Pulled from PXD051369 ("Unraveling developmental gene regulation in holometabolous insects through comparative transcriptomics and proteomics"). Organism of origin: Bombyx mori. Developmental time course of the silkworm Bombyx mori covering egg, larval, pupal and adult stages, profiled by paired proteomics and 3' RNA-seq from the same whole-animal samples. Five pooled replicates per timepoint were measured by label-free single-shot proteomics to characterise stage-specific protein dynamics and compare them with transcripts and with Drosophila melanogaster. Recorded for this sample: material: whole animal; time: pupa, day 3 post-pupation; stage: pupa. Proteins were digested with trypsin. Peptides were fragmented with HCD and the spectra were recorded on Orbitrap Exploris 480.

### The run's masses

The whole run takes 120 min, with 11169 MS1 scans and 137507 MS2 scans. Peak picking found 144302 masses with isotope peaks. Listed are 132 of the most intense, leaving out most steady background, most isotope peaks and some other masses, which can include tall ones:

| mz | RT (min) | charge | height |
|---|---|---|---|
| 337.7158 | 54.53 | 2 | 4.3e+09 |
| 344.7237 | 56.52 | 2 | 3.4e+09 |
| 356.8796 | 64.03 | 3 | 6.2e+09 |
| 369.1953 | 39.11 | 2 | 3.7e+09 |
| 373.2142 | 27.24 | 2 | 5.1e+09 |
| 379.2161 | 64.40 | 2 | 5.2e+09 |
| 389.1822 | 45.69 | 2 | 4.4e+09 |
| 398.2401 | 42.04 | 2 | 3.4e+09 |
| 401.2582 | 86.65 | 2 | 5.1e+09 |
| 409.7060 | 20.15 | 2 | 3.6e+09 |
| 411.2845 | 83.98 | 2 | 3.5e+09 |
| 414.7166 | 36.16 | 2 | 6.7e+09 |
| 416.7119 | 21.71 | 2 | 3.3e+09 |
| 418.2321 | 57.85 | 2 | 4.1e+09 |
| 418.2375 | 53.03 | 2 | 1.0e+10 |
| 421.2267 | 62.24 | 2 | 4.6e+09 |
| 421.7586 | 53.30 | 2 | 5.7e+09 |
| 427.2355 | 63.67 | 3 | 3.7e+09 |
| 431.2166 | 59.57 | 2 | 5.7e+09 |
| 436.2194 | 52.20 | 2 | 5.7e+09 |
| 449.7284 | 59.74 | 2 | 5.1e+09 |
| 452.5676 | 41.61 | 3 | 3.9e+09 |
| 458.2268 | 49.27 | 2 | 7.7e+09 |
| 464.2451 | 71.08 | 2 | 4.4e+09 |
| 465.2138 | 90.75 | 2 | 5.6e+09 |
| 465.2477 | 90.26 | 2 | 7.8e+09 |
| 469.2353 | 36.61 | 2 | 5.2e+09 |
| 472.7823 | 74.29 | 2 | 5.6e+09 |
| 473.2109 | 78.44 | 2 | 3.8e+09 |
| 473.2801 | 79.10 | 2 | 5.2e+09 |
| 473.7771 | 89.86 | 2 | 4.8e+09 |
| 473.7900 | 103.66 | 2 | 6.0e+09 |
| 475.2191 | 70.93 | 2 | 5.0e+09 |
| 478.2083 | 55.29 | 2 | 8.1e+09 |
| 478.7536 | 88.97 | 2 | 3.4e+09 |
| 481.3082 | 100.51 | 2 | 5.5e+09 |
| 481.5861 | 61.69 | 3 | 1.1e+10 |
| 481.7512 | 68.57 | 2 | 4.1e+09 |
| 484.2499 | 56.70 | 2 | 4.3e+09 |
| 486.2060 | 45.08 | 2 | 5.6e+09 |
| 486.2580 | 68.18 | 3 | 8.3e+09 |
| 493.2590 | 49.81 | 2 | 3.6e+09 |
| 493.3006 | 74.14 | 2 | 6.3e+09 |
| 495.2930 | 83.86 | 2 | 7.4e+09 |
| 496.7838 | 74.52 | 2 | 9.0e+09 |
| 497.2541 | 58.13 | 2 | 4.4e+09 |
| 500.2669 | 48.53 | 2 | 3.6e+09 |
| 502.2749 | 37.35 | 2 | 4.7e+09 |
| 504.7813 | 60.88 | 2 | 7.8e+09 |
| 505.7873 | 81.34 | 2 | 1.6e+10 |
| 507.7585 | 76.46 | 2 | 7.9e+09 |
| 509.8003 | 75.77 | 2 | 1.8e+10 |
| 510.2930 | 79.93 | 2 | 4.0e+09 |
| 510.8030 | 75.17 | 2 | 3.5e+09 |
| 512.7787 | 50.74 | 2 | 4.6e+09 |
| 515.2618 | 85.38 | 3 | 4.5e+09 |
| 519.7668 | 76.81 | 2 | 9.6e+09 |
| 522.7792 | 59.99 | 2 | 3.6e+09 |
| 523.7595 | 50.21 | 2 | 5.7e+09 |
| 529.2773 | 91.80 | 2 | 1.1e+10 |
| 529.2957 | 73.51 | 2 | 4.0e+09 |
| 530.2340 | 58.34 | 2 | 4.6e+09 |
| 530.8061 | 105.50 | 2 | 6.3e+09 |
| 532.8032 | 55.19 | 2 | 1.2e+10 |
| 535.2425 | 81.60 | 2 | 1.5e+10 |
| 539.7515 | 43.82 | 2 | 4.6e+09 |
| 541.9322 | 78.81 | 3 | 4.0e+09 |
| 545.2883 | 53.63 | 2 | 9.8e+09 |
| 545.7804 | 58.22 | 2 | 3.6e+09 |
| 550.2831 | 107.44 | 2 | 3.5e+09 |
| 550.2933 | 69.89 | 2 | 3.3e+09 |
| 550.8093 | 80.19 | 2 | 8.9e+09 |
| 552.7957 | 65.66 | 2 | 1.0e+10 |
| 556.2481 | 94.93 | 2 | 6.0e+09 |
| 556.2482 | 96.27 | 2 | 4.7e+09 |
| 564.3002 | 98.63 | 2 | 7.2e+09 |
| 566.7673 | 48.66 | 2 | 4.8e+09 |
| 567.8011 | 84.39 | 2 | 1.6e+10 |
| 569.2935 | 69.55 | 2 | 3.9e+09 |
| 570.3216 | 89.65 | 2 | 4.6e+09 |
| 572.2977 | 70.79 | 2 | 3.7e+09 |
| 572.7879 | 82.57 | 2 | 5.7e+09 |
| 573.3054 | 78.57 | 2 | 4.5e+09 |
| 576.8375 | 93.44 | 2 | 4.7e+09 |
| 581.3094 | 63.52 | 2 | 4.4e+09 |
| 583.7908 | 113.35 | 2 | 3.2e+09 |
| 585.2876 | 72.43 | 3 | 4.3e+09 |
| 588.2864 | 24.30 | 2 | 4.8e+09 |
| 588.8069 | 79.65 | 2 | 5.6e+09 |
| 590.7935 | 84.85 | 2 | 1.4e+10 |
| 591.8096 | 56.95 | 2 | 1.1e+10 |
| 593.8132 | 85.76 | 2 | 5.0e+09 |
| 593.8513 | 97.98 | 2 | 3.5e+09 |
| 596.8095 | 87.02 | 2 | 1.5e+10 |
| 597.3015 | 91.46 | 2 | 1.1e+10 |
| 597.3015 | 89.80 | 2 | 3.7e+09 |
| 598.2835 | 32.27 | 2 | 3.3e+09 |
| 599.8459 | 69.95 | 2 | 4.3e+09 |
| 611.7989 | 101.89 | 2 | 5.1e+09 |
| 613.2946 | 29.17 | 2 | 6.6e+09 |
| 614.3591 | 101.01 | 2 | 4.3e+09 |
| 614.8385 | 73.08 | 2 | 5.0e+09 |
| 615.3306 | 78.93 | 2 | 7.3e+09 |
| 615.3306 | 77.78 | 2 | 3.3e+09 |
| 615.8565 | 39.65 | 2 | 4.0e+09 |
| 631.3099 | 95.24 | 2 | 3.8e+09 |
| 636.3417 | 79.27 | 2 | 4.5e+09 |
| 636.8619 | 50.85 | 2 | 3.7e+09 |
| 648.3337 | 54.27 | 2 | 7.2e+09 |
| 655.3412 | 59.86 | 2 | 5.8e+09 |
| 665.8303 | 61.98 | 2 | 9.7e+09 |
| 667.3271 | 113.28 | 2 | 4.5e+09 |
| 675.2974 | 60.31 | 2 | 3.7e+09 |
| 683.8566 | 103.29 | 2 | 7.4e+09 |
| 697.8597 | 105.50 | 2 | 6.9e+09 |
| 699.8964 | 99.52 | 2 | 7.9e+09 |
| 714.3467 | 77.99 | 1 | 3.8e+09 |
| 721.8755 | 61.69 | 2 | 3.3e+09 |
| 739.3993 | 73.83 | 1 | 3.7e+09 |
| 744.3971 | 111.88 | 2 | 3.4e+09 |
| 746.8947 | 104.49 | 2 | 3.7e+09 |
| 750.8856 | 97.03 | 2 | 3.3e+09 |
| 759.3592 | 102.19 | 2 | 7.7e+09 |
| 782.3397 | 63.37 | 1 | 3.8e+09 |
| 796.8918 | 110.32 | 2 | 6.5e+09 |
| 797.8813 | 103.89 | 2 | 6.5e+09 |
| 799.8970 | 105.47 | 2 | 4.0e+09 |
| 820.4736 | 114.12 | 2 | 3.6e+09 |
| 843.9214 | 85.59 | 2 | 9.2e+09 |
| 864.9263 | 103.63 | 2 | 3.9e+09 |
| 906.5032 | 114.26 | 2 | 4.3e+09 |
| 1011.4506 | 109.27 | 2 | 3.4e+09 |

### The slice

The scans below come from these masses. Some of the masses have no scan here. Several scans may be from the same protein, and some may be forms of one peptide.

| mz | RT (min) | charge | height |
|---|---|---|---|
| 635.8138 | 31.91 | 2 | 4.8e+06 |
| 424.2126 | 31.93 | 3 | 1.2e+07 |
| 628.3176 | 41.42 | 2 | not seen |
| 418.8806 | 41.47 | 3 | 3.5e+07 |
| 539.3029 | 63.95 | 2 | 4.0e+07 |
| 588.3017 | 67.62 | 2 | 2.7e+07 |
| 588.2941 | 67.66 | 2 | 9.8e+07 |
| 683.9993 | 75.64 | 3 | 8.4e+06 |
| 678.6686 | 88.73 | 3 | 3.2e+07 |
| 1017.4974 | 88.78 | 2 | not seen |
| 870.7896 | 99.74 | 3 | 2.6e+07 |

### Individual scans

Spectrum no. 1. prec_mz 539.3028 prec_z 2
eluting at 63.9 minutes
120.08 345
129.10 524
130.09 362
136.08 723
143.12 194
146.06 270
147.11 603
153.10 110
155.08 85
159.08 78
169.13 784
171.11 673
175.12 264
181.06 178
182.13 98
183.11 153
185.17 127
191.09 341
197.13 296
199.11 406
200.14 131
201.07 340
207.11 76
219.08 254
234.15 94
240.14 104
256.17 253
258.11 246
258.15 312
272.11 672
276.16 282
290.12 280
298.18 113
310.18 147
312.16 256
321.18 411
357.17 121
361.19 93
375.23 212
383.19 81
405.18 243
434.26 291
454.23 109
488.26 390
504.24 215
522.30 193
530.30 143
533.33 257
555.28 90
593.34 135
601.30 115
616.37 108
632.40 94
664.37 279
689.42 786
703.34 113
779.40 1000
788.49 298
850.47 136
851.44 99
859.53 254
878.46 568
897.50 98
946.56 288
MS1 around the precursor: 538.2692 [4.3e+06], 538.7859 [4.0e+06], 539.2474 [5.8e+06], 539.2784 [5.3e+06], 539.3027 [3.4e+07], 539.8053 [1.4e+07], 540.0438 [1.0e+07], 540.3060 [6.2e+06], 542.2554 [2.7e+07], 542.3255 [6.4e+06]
Ions assigned: 129.10 [y_1-H2O], 130.09 [y_1-NH3], 147.11 [y_1], 191.09 [a_2], 201.07 [b_2-H2O], 219.08 [b_2], 234.15 [y_2], 240.14 [internal SAV-H2O], 256.17 [internal VGV], 258.15 [internal SAV], 272.11 [b_3-H2O], 290.12 [b_3], 321.18 [y_3], 434.26 [y_4], 530.30 [prec-H2O 2+], 533.33 [y_5], 632.40 [y_6], 689.42 [y_7], 788.49 [y_8], 859.53 [y_9], 946.56 [y_10]
ID: MSAVGVVISSK (99%)

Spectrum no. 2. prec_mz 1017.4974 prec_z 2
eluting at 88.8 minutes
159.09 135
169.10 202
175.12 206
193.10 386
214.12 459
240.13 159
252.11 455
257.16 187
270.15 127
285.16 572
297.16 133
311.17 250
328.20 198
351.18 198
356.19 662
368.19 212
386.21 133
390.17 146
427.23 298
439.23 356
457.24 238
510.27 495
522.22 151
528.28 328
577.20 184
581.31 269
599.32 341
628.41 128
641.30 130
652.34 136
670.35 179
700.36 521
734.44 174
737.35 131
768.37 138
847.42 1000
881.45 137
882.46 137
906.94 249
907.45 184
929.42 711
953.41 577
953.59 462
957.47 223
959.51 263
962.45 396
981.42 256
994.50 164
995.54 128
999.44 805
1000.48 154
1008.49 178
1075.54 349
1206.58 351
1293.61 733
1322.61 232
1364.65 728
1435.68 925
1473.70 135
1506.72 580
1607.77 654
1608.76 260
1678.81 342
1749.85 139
Ions assigned: 175.12 [y_1], 214.12 [b_3], 257.16 [a_4], 285.16 [b_4], 328.20 [a_5], 356.19 [b_5], 427.23 [b_6], 510.27 [b_7-H2O], 528.28 [b_7], 581.31 [b_8-H2O], 599.32 [b_8], 652.34 [b_9-H2O], 670.35 [b_9], 700.36 [y_6], 847.42 [y_7], 962.45 [y_8], 1008.49 [prec-H2O 2+], 1075.54 [y_9], 1206.58 [y_10], 1293.61 [y_11], 1364.65 [y_12], 1435.68 [y_13], 1506.72 [y_14], 1607.77 [y_15], 1678.81 [y_16], 1749.85 [y_17]
ID: AAAAAATAAASMIDFPGAHYR (99%)

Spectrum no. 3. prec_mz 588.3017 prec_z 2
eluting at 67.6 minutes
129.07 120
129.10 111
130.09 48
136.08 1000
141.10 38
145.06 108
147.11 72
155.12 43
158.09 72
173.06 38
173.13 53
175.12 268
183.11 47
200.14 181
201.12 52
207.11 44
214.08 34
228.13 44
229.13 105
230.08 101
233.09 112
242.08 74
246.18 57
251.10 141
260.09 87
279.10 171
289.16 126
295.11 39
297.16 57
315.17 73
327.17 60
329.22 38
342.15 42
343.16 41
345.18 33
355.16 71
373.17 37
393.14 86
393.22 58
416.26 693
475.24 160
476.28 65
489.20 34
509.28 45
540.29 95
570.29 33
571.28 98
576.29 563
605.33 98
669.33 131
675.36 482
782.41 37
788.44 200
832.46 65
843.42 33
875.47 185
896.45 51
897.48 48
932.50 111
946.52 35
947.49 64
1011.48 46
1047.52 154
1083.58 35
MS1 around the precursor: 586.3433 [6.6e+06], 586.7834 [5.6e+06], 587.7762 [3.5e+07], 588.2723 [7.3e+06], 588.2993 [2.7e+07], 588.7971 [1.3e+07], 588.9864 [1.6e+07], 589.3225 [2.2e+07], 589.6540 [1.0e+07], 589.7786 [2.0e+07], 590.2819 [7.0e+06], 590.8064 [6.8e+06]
Ions assigned: 129.07 [b_2], 158.09 [y_1-NH3], 175.12 [y_1], 242.08 [internal N[Deamidated]GS-H2O], 260.09 [internal N[Deamidated]GS], 289.16 [y_3], 373.17 [internal N[Deamidated]GSL], 475.24 [y_4], 576.29 [y_5], 675.36 [y_6], 788.44 [y_7], 875.47 [y_8], 932.50 [y_9], 1047.52 [y_10]
ID: GAN[Deamidated]GSLVTWGGR (80%); else GANGSLVTWGGR as its M+1 isotope (10%)
Either deamidation, or the instrument picked a heavier isotope.

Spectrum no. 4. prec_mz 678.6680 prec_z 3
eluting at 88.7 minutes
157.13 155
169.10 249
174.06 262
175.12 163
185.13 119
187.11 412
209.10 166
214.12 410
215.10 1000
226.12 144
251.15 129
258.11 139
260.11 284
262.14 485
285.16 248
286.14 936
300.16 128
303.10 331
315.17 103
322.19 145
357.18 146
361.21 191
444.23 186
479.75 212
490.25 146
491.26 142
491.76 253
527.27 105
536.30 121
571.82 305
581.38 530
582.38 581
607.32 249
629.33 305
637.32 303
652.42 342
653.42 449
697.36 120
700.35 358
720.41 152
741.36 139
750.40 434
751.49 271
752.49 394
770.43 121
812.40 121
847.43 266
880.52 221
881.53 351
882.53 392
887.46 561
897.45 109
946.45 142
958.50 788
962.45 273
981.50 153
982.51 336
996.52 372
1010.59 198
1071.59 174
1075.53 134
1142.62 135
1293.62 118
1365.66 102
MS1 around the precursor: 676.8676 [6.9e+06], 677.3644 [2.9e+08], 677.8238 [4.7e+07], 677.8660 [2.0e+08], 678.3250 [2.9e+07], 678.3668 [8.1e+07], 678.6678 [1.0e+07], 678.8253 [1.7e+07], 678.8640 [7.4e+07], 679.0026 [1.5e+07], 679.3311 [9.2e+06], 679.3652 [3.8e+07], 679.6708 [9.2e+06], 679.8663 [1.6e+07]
Same neutral mass as scan 2, at another charge and at about the same time. The peaks in common include scan 2's b_3, b_4, y_1, y_6, y_7, y_8, y_9 and y_11.
Ions assigned: 175.12 [y_1], 214.12 [b_3], 285.16 [b_4], 700.35 [y_6], 847.43 [y_7], 946.45 [y_19 2+], 962.45 [y_8], 1075.53 [y_9], 1293.62 [y_11]
ID: AAAAAATAAASMIDFPGAHYR (90%)
Probably co-isolated: VDAIAHLFEVDK, 2+, precursor 678.86. Ions: 215.10 [b_2], 262.14 [y_2], 286.14 [b_3], 361.21 [y_3], 490.25 [y_4], 607.32 [b_6], 637.32 [y_5], 720.41 [b_7], 750.40 [y_6], 887.46 [y_7], 958.50 [y_8], 996.52 [b_9], 1071.59 [y_9], 1142.62 [y_10]

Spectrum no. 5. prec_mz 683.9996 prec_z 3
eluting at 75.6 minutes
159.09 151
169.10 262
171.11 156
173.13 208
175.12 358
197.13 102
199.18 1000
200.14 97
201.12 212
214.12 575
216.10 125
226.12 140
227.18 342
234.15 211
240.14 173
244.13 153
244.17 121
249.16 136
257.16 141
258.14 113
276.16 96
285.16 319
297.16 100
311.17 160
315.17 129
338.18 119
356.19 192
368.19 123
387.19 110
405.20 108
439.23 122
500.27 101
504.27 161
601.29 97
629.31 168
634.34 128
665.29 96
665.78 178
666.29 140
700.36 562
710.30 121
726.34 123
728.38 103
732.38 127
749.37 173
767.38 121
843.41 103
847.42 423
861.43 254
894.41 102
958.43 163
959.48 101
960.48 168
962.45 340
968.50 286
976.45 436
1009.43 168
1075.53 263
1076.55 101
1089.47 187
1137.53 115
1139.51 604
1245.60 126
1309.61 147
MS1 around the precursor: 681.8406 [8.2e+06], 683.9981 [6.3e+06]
Against scan 4, the neutral mass is about 15.99 Da heavier. The peaks in common include that scan's b_3, b_4, y_1, y_6, y_7, y_8 and y_9. Moved by the same mass: that scan's y_11 to 1309.61.
Ions assigned: 175.12 [y_1], 214.12 [b_3], 226.12 [internal PGA], 244.13 [internal AAT], 257.16 [a_4], 285.16 [b_4], 315.17 [internal AAAT], 338.18 [y_2], 356.19 [b_5], 700.36 [y_6], 726.34 [y_13 2+], 847.42 [y_7], 962.45 [y_8], 1075.53 [y_9], 1245.60 [y_11-CH4SO], 1309.61 [y_11]
ID: AAAAAATAAASM[Oxidation]IDFPGAHYR (99%)

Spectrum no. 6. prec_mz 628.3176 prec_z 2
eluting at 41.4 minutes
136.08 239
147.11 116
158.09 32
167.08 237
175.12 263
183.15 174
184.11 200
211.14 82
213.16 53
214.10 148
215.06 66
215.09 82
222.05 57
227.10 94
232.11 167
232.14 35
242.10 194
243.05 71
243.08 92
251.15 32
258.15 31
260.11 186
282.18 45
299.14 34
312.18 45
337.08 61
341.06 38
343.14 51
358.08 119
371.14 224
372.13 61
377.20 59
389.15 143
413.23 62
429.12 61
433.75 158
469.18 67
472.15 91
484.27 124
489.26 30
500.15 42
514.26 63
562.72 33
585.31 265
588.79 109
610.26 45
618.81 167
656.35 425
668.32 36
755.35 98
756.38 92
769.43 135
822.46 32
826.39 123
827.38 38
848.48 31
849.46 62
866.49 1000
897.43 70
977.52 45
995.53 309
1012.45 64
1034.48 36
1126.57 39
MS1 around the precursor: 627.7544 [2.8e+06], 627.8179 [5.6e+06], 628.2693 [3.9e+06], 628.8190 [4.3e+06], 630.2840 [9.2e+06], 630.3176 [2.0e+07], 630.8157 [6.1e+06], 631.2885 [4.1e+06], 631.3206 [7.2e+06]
Ions assigned: 158.09 [y_1-NH3], 175.12 [y_1], 183.15 [internal PL-CO], 211.14 [internal PL], 227.10 [internal EP], 232.11 [a_2], 242.10 [b_2-H2O], 243.08 [b_2-NH3], 260.11 [b_2], 282.18 [internal PLA], 312.18 [y_2], 371.14 [b_3-H2O], 389.15 [b_3], 413.23 [y_3], 433.75 [y_8 2+], 469.18 [b_4-NH3], 484.27 [y_4], 489.26 [y_9-H2O 2+], 585.31 [y_5], 618.81 [prec-H2O 2+], 656.35 [y_6], 769.43 [y_7], 848.48 [y_8-H2O], 849.46 [y_8-NH3], 866.49 [y_8], 977.52 [y_9-H2O], 995.53 [y_9], 1126.57 [y_10]
ID: QMEPLATATHR as its M+1 isotope (99%)

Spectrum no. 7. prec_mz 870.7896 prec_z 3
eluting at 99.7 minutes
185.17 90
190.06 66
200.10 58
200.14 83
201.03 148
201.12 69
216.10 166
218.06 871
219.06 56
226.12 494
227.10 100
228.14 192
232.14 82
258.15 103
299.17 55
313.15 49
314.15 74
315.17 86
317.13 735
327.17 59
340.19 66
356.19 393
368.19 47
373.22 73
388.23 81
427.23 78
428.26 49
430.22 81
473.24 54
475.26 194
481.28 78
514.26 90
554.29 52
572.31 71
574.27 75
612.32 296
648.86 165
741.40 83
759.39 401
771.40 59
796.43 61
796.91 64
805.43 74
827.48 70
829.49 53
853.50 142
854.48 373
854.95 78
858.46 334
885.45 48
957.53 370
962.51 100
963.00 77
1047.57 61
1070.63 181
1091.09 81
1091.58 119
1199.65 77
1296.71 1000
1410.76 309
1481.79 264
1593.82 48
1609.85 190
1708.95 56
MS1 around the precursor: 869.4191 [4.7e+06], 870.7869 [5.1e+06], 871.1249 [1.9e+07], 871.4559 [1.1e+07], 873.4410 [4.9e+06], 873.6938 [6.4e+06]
Ions assigned: 190.06 [a_2], 200.10 [internal QA], 200.14 [internal QV-CO], 201.12 [internal IS], 216.10 [internal SQ], 218.06 [b_2], 228.14 [internal QV], 232.14 [y_2], 258.15 [internal ISG], 299.17 [internal VQA], 314.15 [internal QAN], 315.17 [internal SQV], 317.13 [b_3], 340.19 [internal PEI], 356.19 [internal QVQ], 388.23 [y_4], 427.23 [internal QVQA], 428.26 [internal LSQV], 430.22 [b_4], 475.26 [y_5], 574.27 [b_6], 612.32 [y_6], 648.86 [y_12 2+], 741.40 [y_14 2+], 759.39 [y_7], 796.43 [y_15-H2O 2+], 796.91 [y_15-NH3 2+], 805.43 [y_15 2+], 854.95 [y_16 2+], 858.46 [y_8], 957.53 [y_9], 962.51 [y_18 2+], 1047.57 [y_20 2+], 1070.63 [y_10], 1091.09 [y_21 2+], 1199.65 [y_11], 1296.71 [y_12], 1410.76 [y_13], 1481.79 [y_14], 1609.85 [y_15]
ID: GC[Carbamidomethyl]VISGLSQVQANPEIVVFHSGVGR (99%)

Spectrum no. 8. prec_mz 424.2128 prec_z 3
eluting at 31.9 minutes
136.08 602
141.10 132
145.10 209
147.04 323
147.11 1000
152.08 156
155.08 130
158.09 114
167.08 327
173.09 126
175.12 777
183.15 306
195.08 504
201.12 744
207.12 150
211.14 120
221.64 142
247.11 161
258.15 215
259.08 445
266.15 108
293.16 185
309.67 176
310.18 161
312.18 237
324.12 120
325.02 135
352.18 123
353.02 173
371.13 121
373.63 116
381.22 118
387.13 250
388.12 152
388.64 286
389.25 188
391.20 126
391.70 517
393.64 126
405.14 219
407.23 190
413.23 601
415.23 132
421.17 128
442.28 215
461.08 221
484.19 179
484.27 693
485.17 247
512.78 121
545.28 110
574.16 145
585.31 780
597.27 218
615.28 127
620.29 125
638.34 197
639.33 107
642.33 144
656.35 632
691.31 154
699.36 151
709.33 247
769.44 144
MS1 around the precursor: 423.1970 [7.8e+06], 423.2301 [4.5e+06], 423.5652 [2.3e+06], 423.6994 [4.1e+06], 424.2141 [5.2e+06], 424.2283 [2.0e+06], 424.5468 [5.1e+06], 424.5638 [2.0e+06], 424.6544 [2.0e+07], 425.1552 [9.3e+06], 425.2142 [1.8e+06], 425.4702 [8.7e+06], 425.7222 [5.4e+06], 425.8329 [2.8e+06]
Ions assigned: 158.09 [y_1-NH3], 175.12 [y_1], 207.12 [y_3 2+], 259.08 [b_2-NH3], 293.16 [y_5 2+], 312.18 [y_2], 387.13 [b_3-H2O], 388.12 [b_3-NH3], 405.14 [b_3], 413.23 [y_3], 484.19 [b_4-H2O], 484.27 [y_4], 485.17 [b_4-NH3], 585.31 [y_5], 597.27 [b_5-H2O], 615.28 [b_5], 638.34 [y_6-H2O], 656.35 [y_6], 769.44 [y_7]
ID: QM[Oxidation]EPLATATHR (99%)

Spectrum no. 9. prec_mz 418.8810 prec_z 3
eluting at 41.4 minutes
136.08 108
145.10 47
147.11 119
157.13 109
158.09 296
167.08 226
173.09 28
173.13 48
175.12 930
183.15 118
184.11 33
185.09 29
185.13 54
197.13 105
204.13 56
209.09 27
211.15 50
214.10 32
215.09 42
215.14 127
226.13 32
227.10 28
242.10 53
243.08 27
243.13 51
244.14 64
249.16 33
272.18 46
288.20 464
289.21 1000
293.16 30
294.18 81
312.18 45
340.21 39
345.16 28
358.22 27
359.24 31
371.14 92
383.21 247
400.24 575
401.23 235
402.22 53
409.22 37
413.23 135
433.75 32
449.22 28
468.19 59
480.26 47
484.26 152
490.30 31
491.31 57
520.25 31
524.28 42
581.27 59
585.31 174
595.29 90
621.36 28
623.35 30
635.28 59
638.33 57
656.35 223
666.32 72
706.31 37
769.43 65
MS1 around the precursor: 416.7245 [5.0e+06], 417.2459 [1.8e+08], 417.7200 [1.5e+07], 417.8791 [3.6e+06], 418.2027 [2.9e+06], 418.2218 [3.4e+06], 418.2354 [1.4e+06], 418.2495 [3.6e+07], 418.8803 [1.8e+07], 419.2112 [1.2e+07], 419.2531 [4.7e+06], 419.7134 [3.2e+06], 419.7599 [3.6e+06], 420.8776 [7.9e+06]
Compared with scan 8, the neutral mass is about 16.00 Da lighter. Recurring here: scan 8's y_1, y_2, y_3, y_4, y_5, y_5 2+, y_6 and y_7.
Ions assigned: 158.09 [y_1-NH3], 175.12 [y_1], 242.10 [b_2-H2O], 243.08 [b_2-NH3], 293.16 [y_5 2+], 312.18 [y_2], 371.14 [b_3-H2O], 413.23 [y_3], 433.75 [y_8 2+], 468.19 [b_4-H2O], 484.26 [y_4], 581.27 [b_5-H2O], 585.31 [y_5], 638.33 [y_6-H2O], 656.35 [y_6], 769.43 [y_7]
ID: QMEPLATATHR (99%)

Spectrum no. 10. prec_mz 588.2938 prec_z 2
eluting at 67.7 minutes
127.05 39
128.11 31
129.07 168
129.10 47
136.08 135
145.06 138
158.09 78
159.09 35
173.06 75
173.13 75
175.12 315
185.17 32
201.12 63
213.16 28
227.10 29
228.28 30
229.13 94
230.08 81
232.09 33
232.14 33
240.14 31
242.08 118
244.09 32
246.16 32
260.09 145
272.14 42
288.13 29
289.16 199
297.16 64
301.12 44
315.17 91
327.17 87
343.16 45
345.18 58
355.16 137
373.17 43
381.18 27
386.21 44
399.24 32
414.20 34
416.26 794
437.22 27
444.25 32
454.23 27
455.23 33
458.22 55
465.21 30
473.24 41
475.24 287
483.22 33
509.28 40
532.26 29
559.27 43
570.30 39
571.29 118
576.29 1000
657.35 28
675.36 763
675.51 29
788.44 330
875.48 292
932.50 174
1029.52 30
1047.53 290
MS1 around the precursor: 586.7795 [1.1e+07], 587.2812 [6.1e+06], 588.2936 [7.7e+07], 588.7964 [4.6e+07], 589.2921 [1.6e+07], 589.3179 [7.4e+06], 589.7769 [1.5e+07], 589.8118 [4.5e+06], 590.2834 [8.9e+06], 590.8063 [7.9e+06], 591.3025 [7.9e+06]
Ions assigned: 127.05 [internal GS-H2O], 129.07 [b_2], 145.06 [internal GS], 158.09 [y_1-NH3], 159.09 [imm. W], 173.06 [internal N[Deamidated]G], 173.13 [internal SL-CO], 175.12 [y_1], 185.17 [internal LV-CO], 201.12 [internal SL], 213.16 [internal LV], 232.14 [y_2], 242.08 [internal N[Deamidated]GS-H2O], 244.09 [b_3], 260.09 [internal N[Deamidated]GS], 272.14 [y_3-NH3], 288.13 [internal TW], 289.16 [y_3], 301.12 [b_4], 373.17 [internal N[Deamidated]GSL], 458.22 [y_4-NH3], 475.24 [y_4], 483.22 [b_6-H2O], 559.27 [y_5-NH3], 576.29 [y_5], 657.35 [y_6-H2O], 675.36 [y_6], 788.44 [y_7], 875.48 [y_8], 932.50 [y_9], 1029.52 [y_10-H2O], 1047.53 [y_10]
ID: GAN[Deamidated]GSLVTWGGR (99%)

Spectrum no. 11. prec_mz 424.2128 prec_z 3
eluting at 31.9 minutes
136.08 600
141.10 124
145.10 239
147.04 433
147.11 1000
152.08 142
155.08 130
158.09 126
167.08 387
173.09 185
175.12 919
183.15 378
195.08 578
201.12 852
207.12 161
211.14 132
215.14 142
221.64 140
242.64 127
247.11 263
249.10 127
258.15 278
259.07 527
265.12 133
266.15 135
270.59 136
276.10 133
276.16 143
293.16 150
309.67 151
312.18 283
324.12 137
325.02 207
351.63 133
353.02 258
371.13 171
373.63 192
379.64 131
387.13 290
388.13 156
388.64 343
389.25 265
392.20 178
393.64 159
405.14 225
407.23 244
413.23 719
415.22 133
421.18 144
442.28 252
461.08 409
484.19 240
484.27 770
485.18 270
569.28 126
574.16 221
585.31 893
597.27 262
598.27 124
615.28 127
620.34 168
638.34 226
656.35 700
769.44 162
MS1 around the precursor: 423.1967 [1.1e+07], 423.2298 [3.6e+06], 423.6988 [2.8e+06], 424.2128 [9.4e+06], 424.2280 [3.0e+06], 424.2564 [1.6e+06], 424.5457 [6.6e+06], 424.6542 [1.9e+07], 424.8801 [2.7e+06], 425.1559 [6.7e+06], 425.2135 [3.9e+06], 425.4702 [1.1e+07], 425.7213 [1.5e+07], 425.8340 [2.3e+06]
The same precursor as scan 8 and at about the same time. Recurring here: scan 8's y_1, y_2, y_3, y_3 2+, y_4, y_5, y_5 2+ and y_6.
Ions assigned: 145.10 [internal AT-CO], 155.08 [internal AT-H2O], 158.09 [y_1-NH3], 173.09 [internal AT], 175.12 [y_1], 183.15 [internal PL-CO], 207.12 [y_3 2+], 211.14 [internal PL], 242.64 [y_4 2+], 259.07 [b_2-NH3], 276.10 [b_2], 293.16 [y_5 2+], 312.18 [y_2], 387.13 [b_3-H2O], 405.14 [b_3], 413.23 [y_3], 484.19 [b_4-H2O], 484.27 [y_4], 585.31 [y_5], 597.27 [b_5-H2O], 615.28 [b_5], 638.34 [y_6-H2O], 656.35 [y_6]
ID: QM[Oxidation]EPLATATHR (99%)

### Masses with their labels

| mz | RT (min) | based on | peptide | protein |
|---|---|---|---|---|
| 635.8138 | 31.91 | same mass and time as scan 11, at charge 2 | QM[Oxidation]EPLATATHR | Trifunctional purine biosynthetic protein adenosine-3 (A0A8R1WJ54) |
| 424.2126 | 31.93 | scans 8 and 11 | QM[Oxidation]EPLATATHR | Trifunctional purine biosynthetic protein adenosine-3 (A0A8R1WJ54) |
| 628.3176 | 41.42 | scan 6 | QMEPLATATHR as its M+1 isotope | Trifunctional purine biosynthetic protein adenosine-3 (A0A8R1WJ54) |
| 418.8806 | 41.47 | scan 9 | QMEPLATATHR | Trifunctional purine biosynthetic protein adenosine-3 (A0A8R1WJ54) |
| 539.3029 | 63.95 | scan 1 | MSAVGVVISSK | Trifunctional purine biosynthetic protein adenosine-3 (A0A8R1WJ54) |
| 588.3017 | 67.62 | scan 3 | GAN[Deamidated]GSLVTWGGR (uncertain) | Trifunctional purine biosynthetic protein adenosine-3 (A0A8R1WJ54) |
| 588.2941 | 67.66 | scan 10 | GAN[Deamidated]GSLVTWGGR | Trifunctional purine biosynthetic protein adenosine-3 (A0A8R1WJ54) |
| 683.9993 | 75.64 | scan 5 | AAAAAATAAASM[Oxidation]IDFPGAHYR | Trifunctional purine biosynthetic protein adenosine-3 (A0A8R1WJ54) |
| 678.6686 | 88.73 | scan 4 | AAAAAATAAASMIDFPGAHYR | Trifunctional purine biosynthetic protein adenosine-3 (A0A8R1WJ54) |
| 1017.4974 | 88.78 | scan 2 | AAAAAATAAASMIDFPGAHYR | Trifunctional purine biosynthetic protein adenosine-3 (A0A8R1WJ54) |
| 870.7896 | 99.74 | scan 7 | GC[Carbamidomethyl]VISGLSQVQANPEIVVFHSGVGR | Trifunctional purine biosynthetic protein adenosine-3 (A0A8R1WJ54) |

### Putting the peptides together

- Scans 1, 2, 3, 4, 5, 6, 7, 8, 9, 10 and 11: 5 peptides of Trifunctional purine biosynthetic protein adenosine-3 (A0A8R1WJ54). These scans cover residues 333-343, 352-388, 401-421 and 453-463 of its 1364 residues.